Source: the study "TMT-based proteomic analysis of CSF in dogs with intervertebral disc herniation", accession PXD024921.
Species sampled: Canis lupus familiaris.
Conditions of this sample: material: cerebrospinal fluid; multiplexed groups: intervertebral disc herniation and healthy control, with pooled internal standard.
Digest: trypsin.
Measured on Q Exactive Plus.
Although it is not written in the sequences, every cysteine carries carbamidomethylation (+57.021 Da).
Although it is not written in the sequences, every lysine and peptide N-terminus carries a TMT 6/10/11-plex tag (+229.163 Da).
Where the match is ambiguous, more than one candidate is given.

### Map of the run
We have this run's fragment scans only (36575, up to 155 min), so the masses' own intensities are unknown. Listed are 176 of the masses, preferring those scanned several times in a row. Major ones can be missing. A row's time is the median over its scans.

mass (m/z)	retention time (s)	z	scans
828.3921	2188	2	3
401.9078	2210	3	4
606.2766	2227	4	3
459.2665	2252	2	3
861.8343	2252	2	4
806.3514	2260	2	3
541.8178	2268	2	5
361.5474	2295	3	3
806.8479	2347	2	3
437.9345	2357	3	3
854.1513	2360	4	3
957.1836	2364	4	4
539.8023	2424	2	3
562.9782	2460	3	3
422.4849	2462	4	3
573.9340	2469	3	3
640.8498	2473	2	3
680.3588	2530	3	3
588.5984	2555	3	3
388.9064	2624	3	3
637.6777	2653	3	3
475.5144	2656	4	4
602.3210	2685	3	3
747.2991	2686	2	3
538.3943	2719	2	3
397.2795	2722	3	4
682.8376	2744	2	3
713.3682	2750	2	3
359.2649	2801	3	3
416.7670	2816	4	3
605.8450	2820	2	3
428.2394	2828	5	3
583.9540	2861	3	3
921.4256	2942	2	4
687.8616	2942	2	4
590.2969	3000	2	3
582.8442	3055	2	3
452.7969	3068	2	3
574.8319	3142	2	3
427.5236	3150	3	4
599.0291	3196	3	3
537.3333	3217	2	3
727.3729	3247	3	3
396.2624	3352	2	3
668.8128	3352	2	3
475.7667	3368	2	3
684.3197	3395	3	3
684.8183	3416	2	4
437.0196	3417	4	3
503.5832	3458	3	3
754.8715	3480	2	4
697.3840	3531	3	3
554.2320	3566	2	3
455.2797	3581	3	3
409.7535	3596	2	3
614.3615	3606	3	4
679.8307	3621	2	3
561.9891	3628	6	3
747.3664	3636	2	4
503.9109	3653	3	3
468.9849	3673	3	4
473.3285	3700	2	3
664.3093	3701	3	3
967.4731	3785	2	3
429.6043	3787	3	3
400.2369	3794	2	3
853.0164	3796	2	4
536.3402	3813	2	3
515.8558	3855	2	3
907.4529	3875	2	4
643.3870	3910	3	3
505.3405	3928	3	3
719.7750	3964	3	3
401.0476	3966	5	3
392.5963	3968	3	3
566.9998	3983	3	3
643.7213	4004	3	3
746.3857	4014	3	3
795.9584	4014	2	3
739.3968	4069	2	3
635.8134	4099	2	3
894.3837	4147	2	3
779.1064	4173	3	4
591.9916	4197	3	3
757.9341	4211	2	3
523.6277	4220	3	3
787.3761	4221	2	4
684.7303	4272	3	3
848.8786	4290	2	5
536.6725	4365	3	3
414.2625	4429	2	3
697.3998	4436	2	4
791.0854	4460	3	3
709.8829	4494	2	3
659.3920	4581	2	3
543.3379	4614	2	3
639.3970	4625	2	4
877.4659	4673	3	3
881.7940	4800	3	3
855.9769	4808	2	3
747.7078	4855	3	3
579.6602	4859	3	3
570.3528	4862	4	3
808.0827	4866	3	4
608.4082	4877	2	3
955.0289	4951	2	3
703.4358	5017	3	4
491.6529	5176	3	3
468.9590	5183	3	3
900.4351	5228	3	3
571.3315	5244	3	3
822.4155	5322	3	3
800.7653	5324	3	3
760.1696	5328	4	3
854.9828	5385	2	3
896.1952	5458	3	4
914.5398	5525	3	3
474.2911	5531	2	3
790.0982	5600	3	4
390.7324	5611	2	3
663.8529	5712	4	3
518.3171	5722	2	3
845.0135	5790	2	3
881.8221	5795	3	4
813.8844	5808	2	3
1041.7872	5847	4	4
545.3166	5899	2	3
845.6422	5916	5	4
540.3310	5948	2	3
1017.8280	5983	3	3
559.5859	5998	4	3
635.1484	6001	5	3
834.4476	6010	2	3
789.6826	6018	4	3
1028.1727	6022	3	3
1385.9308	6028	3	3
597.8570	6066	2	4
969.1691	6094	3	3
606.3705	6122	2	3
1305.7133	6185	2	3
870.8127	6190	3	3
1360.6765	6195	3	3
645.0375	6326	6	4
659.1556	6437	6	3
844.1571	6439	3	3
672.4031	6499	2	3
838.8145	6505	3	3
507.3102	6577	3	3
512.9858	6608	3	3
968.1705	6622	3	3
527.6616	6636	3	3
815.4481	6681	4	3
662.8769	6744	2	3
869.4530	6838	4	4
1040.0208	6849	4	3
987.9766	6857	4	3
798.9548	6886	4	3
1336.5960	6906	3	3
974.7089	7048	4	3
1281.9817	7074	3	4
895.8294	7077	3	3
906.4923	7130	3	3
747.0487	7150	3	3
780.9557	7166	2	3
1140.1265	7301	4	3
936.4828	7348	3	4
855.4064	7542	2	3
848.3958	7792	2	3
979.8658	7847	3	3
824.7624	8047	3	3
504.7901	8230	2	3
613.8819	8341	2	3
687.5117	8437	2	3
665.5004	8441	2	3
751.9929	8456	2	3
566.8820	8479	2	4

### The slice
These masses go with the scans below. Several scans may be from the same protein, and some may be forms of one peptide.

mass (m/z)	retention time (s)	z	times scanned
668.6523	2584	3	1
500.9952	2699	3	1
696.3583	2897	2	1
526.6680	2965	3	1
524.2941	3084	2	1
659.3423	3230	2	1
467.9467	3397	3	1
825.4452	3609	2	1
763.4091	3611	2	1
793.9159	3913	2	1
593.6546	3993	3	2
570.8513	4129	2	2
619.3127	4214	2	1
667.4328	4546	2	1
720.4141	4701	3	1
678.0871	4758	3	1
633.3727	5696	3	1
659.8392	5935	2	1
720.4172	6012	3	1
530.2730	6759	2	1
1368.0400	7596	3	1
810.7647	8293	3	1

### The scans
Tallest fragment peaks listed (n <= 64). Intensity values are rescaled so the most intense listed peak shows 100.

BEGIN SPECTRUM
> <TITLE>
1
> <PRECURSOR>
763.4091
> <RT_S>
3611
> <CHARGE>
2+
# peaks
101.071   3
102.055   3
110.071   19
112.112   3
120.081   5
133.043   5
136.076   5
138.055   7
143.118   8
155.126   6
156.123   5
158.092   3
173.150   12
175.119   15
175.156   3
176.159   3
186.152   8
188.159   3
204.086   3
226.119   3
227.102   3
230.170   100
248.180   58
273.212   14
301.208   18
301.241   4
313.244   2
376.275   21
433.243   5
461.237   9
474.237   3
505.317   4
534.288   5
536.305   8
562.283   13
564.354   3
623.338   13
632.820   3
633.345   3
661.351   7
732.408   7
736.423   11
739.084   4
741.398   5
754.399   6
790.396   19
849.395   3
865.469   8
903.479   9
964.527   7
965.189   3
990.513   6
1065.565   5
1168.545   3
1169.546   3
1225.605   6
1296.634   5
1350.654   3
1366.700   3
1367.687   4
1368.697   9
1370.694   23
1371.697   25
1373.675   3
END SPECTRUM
Call: ACTVELSCK, probability 99%
Peak assignments:
whole tag: 230.17
y1+: 376.28
b5+: 790.40
b1+: 301.21
a1+: 273.21
y3+: 623.34
b3+: 562.28
y4+: 736.42
b6+: 903.48
b2+: 461.24
y5+: 865.47
y2+: 536.31
b4+: 661.35
y6+: 964.53
y8+: 1225.61
b7+: 990.51
precursor-H2O++: 754.40
y7+: 1065.57
y5++: 433.24
a3+: 534.29
C(cam) immonium: 133.04
E immonium: 102.06

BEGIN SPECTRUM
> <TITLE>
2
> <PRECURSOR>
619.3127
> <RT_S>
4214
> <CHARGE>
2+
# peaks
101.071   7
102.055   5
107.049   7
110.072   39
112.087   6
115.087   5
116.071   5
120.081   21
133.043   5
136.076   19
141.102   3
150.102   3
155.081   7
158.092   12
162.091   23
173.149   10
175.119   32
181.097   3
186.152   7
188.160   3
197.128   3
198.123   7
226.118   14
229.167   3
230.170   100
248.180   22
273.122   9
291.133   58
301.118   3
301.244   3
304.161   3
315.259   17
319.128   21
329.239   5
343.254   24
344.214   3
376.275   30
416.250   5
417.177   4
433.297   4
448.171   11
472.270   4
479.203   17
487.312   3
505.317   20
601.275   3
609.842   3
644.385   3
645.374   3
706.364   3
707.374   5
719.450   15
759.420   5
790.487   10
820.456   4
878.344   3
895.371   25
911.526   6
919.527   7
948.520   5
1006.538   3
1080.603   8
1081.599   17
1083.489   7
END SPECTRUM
Call: LPGFDSCGR, probability 98%
Peak assignments:
whole tag: 230.17
y1+: 175.12
y8+: 895.37
b1+: 343.25
F immonium: 120.08
a1+: 315.26
y4+: 479.20
y1-NH3+: 158.09
R-NH3 immonium: 112.09
C(cam) immonium: 133.04
b5+: 759.42
internal PGFD: 417.18
y8-NH3+: 878.34

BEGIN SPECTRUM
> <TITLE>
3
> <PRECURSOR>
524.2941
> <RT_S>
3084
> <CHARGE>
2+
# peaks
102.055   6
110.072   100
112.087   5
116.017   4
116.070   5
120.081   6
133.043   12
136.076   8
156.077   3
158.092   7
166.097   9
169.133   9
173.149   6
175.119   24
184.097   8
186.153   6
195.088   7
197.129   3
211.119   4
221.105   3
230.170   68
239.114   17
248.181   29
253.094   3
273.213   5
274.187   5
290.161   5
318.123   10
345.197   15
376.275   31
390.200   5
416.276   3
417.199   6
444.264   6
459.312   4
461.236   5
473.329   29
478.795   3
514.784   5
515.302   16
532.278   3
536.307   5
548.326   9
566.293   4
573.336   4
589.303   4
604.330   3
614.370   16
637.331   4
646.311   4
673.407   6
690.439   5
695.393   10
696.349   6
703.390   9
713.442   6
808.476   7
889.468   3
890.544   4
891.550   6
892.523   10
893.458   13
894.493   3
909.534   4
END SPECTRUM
Call: DVAVVCR, probability 99%
Peak assignments:
whole tag: 230.17
y1+: 175.12
b3+: 515.30
b4+: 614.37
b1+: 345.20
C(cam) immonium: 133.04
y2-NH3+: 318.12
y6+: 703.39
y1-NH3+: 158.09
b5+: 713.44
b2+: 444.26
R-NH3 immonium: 112.09
y5+: 604.33

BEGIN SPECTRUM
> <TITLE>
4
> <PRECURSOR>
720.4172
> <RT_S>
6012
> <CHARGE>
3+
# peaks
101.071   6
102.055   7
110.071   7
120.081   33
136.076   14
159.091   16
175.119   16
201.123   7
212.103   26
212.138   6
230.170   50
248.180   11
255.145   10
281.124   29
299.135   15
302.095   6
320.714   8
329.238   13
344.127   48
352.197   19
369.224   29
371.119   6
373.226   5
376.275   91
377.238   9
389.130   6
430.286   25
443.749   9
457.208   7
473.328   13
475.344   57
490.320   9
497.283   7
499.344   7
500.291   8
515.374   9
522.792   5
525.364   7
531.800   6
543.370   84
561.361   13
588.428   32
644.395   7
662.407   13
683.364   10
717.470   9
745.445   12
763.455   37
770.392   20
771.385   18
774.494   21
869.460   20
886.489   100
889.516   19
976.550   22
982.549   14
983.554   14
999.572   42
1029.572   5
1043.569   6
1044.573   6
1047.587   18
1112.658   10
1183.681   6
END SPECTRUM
Call: VTIPMDLIASN[+0.9840]GELVK, probability 99%
Peak assignments:
b6+: 886.49
y1+: 376.28
b3+: 543.37
y2+: 475.34
whole tag: 230.17
internal PMD: 344.13
b7+: 999.57
y3+: 588.43
b2+: 430.29
y7+: 976.55
y5+: 774.49
y6+: 889.52
y8+: 1047.59
b1+: 329.24
b8+: 1112.66
a3+: 515.37
y4+: 717.47
E immonium: 102.06
b3-H2O+: 525.36
internal IPMD: 457.21
internal SN[+0.9840]GE: 389.13
y8-H2O+: 1029.57

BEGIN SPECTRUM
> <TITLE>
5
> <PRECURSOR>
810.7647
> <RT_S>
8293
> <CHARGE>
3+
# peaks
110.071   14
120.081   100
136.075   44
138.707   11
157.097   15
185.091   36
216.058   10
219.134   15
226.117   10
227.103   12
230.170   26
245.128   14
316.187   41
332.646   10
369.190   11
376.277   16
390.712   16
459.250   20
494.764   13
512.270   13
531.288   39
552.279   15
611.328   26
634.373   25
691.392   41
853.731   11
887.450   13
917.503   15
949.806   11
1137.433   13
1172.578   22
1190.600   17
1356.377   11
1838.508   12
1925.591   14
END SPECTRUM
Call: IYQGPEADSIFSGFLIFPSL, probability 90%
Peak assignments:
F immonium: 120.08
Y immonium: 136.08
b4+: 691.39
y3+: 316.19
internal PS: 185.09
whole tag: 230.17
b3+: 634.37
b9-H2O+: 1172.58
b9+: 1190.60
b6+: 917.50
y2+: 219.13
internal PS-CO: 157.10
internal FP: 245.13
internal PE: 227.10

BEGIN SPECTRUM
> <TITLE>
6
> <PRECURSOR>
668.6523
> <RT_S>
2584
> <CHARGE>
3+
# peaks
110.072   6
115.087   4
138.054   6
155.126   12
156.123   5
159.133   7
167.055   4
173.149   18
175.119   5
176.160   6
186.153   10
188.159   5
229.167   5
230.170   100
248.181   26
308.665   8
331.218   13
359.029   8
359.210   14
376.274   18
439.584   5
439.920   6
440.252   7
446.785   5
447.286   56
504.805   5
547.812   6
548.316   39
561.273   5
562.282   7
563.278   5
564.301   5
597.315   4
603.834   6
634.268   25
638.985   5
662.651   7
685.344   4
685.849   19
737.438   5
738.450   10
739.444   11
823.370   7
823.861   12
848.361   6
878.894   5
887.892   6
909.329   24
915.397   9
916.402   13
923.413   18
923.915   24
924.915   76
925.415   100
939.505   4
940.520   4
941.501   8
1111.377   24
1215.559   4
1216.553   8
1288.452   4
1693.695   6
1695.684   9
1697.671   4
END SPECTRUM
Call: ECDCDSDCKK, probability 85%
Peak assignments:
whole tag: 230.17
y3++: 447.29
y5++: 548.32
b3+: 634.27
b5+: 909.33
b7+: 1111.38
y7++: 685.85
y1+: 376.27
b1+: 359.21
a1+: 331.22
precursor-H2O+++: 662.65
y9++: 823.37
y4++: 504.81
y6-NH3++: 597.32

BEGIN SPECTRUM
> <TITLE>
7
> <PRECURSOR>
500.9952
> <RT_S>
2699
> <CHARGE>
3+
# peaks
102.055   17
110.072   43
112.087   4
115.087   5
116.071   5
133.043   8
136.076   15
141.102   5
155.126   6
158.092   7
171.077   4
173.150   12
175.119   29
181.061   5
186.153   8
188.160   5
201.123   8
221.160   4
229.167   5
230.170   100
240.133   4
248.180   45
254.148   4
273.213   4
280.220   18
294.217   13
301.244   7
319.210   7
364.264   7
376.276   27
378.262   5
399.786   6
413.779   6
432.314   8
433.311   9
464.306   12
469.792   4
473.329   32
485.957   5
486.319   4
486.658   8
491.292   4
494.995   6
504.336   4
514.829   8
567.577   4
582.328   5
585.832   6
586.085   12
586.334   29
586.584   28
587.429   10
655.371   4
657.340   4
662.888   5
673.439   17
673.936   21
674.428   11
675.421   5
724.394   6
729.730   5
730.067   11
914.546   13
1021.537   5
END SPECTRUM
Call: KPAATTPK, probability 99%
Peak assignments:
whole tag: 230.17
y2+: 473.33
y1+: 376.28
y7+: 914.55
b1++: 294.22
b5++: 464.31
b1+: 587.43
b6++: 514.83
precursor-H2O+++: 495.00
b4++: 413.78
b3++: 378.26
y4+: 675.42

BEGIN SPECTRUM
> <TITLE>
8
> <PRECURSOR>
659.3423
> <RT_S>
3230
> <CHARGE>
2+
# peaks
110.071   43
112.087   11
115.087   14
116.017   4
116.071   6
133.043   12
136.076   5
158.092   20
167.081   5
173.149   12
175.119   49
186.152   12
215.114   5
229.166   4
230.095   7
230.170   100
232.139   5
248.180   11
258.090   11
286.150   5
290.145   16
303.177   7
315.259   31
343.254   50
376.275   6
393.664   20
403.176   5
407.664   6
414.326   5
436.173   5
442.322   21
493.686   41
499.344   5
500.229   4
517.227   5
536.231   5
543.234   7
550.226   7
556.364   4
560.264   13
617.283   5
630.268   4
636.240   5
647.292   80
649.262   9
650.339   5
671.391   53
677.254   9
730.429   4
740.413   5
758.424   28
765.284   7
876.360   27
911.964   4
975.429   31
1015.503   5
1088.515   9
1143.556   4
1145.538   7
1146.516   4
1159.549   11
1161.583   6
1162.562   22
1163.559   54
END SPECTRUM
Call: LVGGDSPCAGR, probability 99%
Peak assignments:
whole tag: 230.17
y6+: 647.29
b5+: 671.39
b1+: 343.25
y1+: 175.12
y10+: 975.43
a1+: 315.26
b6+: 758.42
y9+: 876.36
b2+: 442.32
y1-NH3+: 158.09
y5+: 560.26
C(cam) immonium: 133.04
R-NH3 immonium: 112.09
internal PC: 258.09
y5-NH3+: 543.23
y3+: 303.18
internal PC-CO: 230.10
a2+: 414.33
y2-NH3+: 215.11
y3-NH3+: 286.15
b8+: 1015.50
precursor-H2O++: 650.34
b6-H2O+: 740.41
b3+: 499.34
y2+: 232.14
b4+: 556.36
y6-NH3+: 630.27
b10+: 1143.56
a6+: 730.43

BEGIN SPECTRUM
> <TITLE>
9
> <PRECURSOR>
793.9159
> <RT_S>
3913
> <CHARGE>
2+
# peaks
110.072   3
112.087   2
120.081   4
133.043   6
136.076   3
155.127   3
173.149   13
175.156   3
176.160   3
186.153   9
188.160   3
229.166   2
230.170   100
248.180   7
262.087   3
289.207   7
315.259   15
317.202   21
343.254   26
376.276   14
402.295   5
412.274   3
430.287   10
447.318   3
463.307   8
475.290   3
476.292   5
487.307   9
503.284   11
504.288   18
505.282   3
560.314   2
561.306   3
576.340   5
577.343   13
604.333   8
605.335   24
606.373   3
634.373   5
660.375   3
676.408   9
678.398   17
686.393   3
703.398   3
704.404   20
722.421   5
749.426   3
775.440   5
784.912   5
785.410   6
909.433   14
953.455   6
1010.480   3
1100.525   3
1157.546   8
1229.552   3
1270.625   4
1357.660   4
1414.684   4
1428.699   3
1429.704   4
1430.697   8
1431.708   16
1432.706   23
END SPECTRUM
Call: SLGFCDTNSK, probability 99%
Peak assignments:
whole tag: 230.17
b1+: 317.20
y4+: 678.40
y1+: 376.28
b6+: 909.43
b2+: 430.29
b3+: 487.31
y8+: 1157.55
y2+: 463.31
a1+: 289.21
precursor-NH3++: 785.41
C(cam) immonium: 133.04
y6+: 953.46
precursor-H2O++: 784.91
b4+: 634.37
a2+: 402.30
F immonium: 120.08
y9+: 1270.63
y7+: 1100.53
b7+: 1010.48
b2-H2O+: 412.27

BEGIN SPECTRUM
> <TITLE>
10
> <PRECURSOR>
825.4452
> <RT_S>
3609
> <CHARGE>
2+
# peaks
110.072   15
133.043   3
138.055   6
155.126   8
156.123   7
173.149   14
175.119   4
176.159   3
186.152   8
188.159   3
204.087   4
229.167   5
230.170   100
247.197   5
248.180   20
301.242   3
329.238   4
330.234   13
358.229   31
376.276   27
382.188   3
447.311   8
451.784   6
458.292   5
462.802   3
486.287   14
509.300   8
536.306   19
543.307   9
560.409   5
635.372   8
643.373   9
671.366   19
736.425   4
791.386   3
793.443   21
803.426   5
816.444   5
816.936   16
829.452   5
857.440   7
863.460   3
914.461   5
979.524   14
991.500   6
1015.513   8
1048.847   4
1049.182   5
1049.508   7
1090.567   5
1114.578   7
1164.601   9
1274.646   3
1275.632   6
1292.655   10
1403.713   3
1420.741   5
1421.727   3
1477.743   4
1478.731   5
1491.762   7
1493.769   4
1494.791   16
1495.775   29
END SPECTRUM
Call: QQGQWGTVCK, probability 99%
Peak assignments:
whole tag: 230.17
b1+: 358.23
y1+: 376.28
y5+: 793.44
y2+: 536.31
b4+: 671.37
precursor-NH3++: 816.94
b2+: 486.29
y6+: 979.52
a1+: 330.23
y9+: 1292.66
y8+: 1164.60
a4+: 643.37
b3+: 543.31
y3+: 635.37
b7+: 1015.51
b5+: 857.44
b8+: 1114.58
y9-NH3+: 1275.63
b6+: 914.46
y7-NH3+: 1090.57
a2+: 458.29
precursor-H2O++: 816.44
a5+: 829.45
y4+: 736.43
y9-H2O+: 1274.65
C(cam) immonium: 133.04

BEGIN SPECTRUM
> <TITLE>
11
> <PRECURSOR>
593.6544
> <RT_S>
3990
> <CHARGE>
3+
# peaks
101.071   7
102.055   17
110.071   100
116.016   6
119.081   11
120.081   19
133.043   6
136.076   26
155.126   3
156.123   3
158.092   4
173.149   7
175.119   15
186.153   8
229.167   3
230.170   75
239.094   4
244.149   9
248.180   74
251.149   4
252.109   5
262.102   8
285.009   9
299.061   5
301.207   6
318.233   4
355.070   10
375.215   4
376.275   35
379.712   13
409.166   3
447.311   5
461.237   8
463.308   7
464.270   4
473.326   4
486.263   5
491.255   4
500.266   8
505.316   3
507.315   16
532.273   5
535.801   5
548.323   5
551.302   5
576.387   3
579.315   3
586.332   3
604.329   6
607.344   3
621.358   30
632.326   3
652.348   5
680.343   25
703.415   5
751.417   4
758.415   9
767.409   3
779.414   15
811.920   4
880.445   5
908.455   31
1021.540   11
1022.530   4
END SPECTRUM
Call: SFSEVELHNMK, probability 99%
Peak assignments:
H immonium: 110.07
whole tag: 230.17
y1+: 376.28
b6+: 908.46
y3+: 621.36
b4+: 680.34
F immonium: 120.08
E immonium: 102.06
y2+: 507.32
b5+: 779.41
y4++: 379.71
b7+: 1021.54
y4+: 758.42
y3-NH3+: 604.33
internal HN: 252.11
b3+: 551.30
a4+: 652.35
internal LH: 251.15
b2+: 464.27
a5+: 751.42

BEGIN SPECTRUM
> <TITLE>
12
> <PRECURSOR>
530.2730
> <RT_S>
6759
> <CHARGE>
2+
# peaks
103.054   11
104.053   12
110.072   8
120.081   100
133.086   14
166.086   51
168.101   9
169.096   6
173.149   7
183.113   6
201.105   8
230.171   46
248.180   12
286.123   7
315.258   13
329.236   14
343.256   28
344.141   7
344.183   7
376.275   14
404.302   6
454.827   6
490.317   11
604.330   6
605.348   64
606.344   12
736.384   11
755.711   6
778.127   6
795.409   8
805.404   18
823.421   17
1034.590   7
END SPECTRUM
Call: LFDMSAF, probability 99%
Peak assignments:
F immonium: 120.08
b3+: 605.35
y1+: 166.09
whole tag: 230.17
b1+: 343.26
b5-H2O+: 805.40
b5+: 823.42
a1+: 315.26
M immonium: 104.05
b4+: 736.38
b2+: 490.32

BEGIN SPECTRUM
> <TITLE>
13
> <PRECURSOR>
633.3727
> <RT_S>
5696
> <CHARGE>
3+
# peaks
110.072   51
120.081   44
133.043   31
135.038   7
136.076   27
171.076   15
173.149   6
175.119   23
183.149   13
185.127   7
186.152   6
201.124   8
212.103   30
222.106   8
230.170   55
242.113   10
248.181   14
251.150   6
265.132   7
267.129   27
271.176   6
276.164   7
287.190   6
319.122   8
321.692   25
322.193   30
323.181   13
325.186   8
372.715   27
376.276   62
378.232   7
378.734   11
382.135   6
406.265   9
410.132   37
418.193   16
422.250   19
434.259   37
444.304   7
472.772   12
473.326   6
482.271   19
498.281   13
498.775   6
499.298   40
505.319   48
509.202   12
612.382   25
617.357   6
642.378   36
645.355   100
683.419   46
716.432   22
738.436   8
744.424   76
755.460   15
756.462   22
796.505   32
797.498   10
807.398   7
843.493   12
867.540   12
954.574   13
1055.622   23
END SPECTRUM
Call: GFPNVVTSAIALPNIR, probability 99%
Peak assignments:
b4+: 645.36
b5+: 744.42
whole tag: 230.17
y6+: 683.42
F immonium: 120.08
y4+: 499.30
b2+: 434.26
y7+: 796.51
y5+: 612.38
y10+: 1055.62
y1+: 175.12
a5+: 716.43
y4-NH3+: 482.27
y9+: 954.57
b6+: 843.49
y8+: 867.54
a2+: 406.27
internal LPN: 325.19
a4+: 617.36
y2-NH3+: 271.18
b1+: 287.19

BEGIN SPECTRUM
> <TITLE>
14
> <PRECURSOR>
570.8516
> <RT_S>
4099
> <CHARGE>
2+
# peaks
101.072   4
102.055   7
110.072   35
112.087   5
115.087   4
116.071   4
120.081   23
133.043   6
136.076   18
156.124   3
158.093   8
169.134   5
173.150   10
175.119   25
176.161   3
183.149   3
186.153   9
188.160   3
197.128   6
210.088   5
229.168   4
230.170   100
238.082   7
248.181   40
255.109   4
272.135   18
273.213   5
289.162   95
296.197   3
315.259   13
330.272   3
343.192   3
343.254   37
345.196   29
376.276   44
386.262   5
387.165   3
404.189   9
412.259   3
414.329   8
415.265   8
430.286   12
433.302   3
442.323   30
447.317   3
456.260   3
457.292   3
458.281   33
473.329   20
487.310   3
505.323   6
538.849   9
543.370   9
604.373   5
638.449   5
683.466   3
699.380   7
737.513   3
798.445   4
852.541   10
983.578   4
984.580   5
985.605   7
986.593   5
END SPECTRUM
Call: LVPVVN[+0.9840]NR, probability 99%
Peak assignments:
whole tag: 230.17
y2+: 289.16
b1+: 343.25
b2+: 442.32
y1+: 175.12
y2-NH3+: 272.14
a1+: 315.26
b6+: 852.54
y3+: 404.19
a2+: 414.33
y1-NH3+: 158.09
y6+: 699.38
R-NH3 immonium: 112.09
b4+: 638.45
y7+: 798.45
b5+: 737.51
y3-NH3+: 387.17
internal VPV: 296.20

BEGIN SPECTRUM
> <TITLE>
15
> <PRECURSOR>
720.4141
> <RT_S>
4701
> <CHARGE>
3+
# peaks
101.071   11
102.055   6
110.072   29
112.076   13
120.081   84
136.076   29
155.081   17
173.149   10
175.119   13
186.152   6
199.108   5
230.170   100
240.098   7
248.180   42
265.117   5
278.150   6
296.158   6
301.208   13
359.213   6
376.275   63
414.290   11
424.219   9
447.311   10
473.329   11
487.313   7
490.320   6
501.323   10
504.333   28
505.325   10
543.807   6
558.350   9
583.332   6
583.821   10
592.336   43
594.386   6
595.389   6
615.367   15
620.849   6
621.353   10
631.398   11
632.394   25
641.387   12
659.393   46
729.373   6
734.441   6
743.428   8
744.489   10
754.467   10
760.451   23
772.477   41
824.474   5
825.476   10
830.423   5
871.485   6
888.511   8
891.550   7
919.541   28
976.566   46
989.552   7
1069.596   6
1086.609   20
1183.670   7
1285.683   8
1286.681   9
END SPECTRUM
Call: ALSGTLFGPPTQQQQK, probability 99%
Peak assignments:
whole tag: 230.17
F immonium: 120.08
y1+: 376.28
b5+: 659.39
b8+: 976.57
y8++: 592.34
b6+: 772.48
b7+: 919.54
y2+: 504.33
y3+: 632.39
y4+: 760.45
y7+: 1086.61
internal GP: 155.08
y3-NH3+: 615.37
b1+: 301.21
b5-H2O+: 641.39
Q immonium: 101.07
b2+: 414.29
a3+: 473.33
a5+: 631.40
y8-NH3++: 583.82
b3+: 501.32
b6-H2O+: 754.47
b4+: 558.35
internal PPTQ: 424.22
y5+: 888.51
y4-NH3+: 743.43
y8+: 1183.67
a7+: 891.55
y2-NH3+: 487.31
y6+: 989.55
internal PPT-H2O: 278.15
y8-H2O++: 583.33
y5-NH3+: 871.49
y7++: 543.81
y9++: 620.85
internal PPT: 296.16
internal PT: 199.11

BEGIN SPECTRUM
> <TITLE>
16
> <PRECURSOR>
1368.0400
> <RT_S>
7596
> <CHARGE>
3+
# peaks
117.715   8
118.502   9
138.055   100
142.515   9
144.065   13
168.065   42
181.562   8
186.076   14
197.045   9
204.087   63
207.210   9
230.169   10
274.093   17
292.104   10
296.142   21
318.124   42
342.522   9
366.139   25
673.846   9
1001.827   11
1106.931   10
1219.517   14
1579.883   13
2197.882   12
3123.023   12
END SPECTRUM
Call: none found

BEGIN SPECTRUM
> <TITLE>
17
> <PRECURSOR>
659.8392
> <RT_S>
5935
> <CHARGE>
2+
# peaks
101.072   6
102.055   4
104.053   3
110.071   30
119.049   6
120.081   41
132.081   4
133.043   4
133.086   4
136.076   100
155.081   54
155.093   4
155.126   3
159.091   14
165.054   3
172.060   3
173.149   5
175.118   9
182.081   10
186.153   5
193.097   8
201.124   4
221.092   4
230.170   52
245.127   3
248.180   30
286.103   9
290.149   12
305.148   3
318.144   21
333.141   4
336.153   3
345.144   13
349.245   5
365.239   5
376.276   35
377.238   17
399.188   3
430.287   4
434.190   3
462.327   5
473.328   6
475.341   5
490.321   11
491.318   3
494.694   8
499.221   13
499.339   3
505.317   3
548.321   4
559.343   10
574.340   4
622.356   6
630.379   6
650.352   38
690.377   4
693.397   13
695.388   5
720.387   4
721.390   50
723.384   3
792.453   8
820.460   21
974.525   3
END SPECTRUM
Call: FICAVPGYY, probability 99%
Peak assignments:
Y immonium: 136.08
internal PG: 155.08
whole tag: 230.17
b4+: 721.39
F immonium: 120.08
b3+: 650.35
b5+: 820.46
internal PGY: 318.14
b1+: 377.24
a4+: 693.40
y4+: 499.22
y2+: 345.14
b2+: 490.32
y1+: 182.08
internal GY-CO: 193.10
a3+: 622.36
a1+: 349.25
a2+: 462.33
internal GY: 221.09
C(cam) immonium: 133.04
b7+: 974.53

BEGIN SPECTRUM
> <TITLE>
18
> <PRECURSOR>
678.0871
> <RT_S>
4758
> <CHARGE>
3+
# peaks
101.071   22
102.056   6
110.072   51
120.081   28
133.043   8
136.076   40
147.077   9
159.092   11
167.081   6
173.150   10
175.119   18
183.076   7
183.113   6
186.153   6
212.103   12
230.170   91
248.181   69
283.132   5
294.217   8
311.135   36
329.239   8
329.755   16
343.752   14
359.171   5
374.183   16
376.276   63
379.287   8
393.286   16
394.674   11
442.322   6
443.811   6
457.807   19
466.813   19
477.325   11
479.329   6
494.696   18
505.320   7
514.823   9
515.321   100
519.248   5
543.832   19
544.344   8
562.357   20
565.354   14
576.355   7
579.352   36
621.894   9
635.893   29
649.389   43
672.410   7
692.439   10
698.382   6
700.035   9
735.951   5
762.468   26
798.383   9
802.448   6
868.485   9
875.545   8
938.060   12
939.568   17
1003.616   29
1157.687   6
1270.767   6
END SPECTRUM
Call: KVVEN[+0.9840]GALLSWK, probability 99%
Peak assignments:
b5++: 515.32
whole tag: 230.17
y1+: 376.28
y3+: 649.39
b7++: 579.35
y7+: 1003.62
b8++: 635.89
y4+: 762.47
y2+: 562.36
b6++: 543.83
b4++: 457.81
b3++: 393.29
b2++: 343.75
W immonium: 159.09
b9++: 692.44
b1++: 294.22
y5+: 875.55
y2-H2O+: 544.34
precursor-NH3+++: 672.41
E immonium: 102.06
b7+: 1157.69
b8+: 1270.77
b10++: 735.95

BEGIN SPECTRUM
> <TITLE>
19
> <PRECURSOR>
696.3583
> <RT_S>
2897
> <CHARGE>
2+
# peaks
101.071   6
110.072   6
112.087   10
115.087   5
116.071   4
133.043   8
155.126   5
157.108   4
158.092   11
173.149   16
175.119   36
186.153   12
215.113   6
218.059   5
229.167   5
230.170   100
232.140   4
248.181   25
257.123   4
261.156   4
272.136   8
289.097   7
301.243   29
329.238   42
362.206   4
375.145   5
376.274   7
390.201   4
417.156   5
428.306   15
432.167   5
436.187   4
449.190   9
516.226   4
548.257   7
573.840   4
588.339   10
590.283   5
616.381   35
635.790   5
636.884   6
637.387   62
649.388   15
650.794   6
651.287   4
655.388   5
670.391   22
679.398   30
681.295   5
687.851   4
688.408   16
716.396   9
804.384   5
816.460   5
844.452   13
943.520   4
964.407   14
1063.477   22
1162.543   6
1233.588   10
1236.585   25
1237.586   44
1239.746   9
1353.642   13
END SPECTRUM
Call: VVCQQVGCGR, probability 99%
Peak assignments:
whole tag: 230.17
b1+: 329.24
y1+: 175.12
a1+: 301.24
y9+: 1063.48
b2+: 428.31
y8+: 964.41
b5+: 844.45
y1-NH3+: 158.09
b3+: 588.34
R-NH3 immonium: 112.09
y4+: 449.19
b4+: 716.40
C(cam) immonium: 133.04
y5+: 548.26
Q immonium: 101.07
y2-NH3+: 215.11
y3-NH3+: 375.15
internal CQQ: 417.16
y7+: 804.38
y4-NH3+: 432.17
a5+: 816.46
b6+: 943.52
y2+: 232.14
y1-H2O+: 157.11
internal VCQQ: 516.23
precursor-NH3++: 687.85

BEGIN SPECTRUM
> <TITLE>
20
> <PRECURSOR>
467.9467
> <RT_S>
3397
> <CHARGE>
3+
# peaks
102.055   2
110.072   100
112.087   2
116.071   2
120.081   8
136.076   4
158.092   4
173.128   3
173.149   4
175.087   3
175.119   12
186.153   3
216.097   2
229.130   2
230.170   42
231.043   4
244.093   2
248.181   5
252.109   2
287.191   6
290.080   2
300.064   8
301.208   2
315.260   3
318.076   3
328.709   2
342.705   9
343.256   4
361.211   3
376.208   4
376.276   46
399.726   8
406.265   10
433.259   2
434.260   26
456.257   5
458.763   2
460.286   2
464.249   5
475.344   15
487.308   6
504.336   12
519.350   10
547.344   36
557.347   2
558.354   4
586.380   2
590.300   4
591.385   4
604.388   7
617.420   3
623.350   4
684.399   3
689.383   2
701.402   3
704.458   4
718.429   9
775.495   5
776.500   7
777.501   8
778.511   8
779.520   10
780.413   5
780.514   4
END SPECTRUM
Call: GFLHNEVK, probability 99%
Peak assignments:
H immonium: 110.07
y1+: 376.28
whole tag: 230.17
b3+: 547.34
b2+: 434.26
y2+: 475.34
a3+: 519.35
a2+: 406.27
b4++: 342.71
y4+: 718.43
b5++: 399.73
F immonium: 120.08
y3+: 604.39
b1+: 287.19
b6++: 464.25
b4+: 684.40
y4-NH3+: 701.40
y3-H2O+: 586.38
internal HN: 252.11
internal NE: 244.09
internal NE-CO: 216.10
E immonium: 102.06

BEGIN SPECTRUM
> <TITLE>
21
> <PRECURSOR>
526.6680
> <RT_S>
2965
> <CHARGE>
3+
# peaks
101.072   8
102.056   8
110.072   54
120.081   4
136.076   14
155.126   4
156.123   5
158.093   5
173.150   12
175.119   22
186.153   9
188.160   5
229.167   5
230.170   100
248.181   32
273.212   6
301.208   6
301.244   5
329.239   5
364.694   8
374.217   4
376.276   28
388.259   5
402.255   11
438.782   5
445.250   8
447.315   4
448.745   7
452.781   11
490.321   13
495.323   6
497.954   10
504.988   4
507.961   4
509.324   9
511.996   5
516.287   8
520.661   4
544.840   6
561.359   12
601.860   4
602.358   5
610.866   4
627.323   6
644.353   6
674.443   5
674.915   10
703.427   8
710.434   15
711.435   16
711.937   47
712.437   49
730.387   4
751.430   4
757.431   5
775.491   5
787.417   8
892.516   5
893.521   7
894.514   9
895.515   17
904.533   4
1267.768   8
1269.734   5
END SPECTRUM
Call: SKETLANK, probability 98%
Peak assignments:
whole tag: 230.17
y1+: 376.28
y2+: 490.32
y3+: 561.36
b4++: 452.78
b3++: 402.26
b5++: 509.32
E immonium: 102.06
b6++: 544.84
y4+: 674.44
y5+: 775.49
b7++ 13C: 602.36
precursor-H2O+++: 520.66
b7++: 601.86

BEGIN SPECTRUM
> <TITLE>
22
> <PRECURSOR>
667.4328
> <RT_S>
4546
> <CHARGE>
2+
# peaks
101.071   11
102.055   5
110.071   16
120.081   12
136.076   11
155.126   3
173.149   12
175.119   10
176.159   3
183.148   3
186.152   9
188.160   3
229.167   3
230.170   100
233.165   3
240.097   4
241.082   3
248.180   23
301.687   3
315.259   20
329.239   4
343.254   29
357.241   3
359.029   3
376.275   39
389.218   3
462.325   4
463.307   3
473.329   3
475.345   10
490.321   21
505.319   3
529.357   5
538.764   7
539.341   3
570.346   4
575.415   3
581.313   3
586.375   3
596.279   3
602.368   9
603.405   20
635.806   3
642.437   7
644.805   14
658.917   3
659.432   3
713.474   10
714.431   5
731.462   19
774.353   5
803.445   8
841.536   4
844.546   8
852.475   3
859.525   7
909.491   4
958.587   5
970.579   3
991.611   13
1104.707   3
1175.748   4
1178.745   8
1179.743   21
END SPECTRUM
Call: IFIQQVK, probability 99%
Peak assignments:
whole tag: 230.17
y1+: 376.28
b1+: 343.25
b2+: 490.32
a1+: 315.26
b3+: 603.41
b4+: 731.46
y6+: 991.61
F immonium: 120.08
Q immonium: 101.07
y2+: 475.35
y5+: 844.55
b5+: 859.53
b4-NH3+: 714.43
b6+: 958.59
a2+: 462.33
internal FIQ: 389.22
y3-NH3+: 586.38
precursor-NH3++: 658.92
a3+: 575.42
Probably mixed in: VLSLAQEQVGGSPEK (3+, m/z 667.39): y2+ 505.32, b3+ 529.36, y3+ 602.37, b4+ 642.44, b5+ 713.47, y6+ 803.45, b6+ 841.54, b7+ 970.58

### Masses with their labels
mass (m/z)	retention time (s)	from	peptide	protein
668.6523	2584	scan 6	ECDCDSDCKK	SMB domain-containing protein (A0A8C0LTI0)
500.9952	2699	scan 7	KPAATTPK	SMB domain-containing protein (A0A8C0LTI0)
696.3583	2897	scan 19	VVCQQVGCGR	CD5L
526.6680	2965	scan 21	SKETLANK	SMB domain-containing protein (A0A8C0LTI0)
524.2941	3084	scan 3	DVAVVCR	CD5L
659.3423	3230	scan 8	LVGGDSPCAGR	CD5L
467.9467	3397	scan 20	GFLHNEVK	SMB domain-containing protein (A0A8C0LTI0)
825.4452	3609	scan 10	QQGQWGTVCK	CD5L
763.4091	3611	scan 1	ACTVELSCK	SMB domain-containing protein (A0A8C0LTI0)
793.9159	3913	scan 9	SLGFCDTNSK	C1QA
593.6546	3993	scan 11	SFSEVELHNMK	DAG1
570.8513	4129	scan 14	LVPVVN[+0.9840]NR	DAG1
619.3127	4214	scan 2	LPGFDSCGR	Factor VII-activating protease (A0A8C0TDB5)
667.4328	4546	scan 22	IFIQQVK	CD5L
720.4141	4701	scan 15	ALSGTLFGPPTQQQQK	CD5L
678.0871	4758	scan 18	KVVEN[+0.9840]GALLSWK	DAG1
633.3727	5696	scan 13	GFPNVVTSAIALPNIR	SMB domain-containing protein (A0A8C0LTI0)
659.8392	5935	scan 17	FICAVPGYY	C1QA
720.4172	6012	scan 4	VTIPMDLIASN[+0.9840]GELVK	DAG1
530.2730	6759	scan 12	LFDMSAF	DAG1
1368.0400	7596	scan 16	unassigned	-
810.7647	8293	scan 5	IYQGPEADSIFSGFLIFPSL	C1QA

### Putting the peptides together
- Scans 1, 6, 7, 13, 20 and 21: 6 peptides of SMB domain-containing protein (A0A8C0LTI0). These scans cover residues 62-70, 82-91, 285-292, 716-723, 1376-1383 and 1390-1405 of its 1449 residues.
- Scans 3, 8, 10, 15, 19 and 22: 6 peptides of Apoptosis inhibitor of macrophage (CD5L, W8VYQ1). These scans cover residues 57-63, 73-95, 147-156, 166-175 and 238-248 of its 340 residues.
- Scans 4, 11, 12, 14 and 18: 5 peptides of Dystroglycan 1 (DAG1, Q9TSZ6). These scans cover residues 77-92, 213-238 and 247-258 of its 892 residues.
- Scans 5, 9 and 17: 3 peptides of Complement C1q subcomponent subunit A (C1QA, J9P4B4). These scans cover residues 170-178, 205-214 and 245-264 of its 264 residues.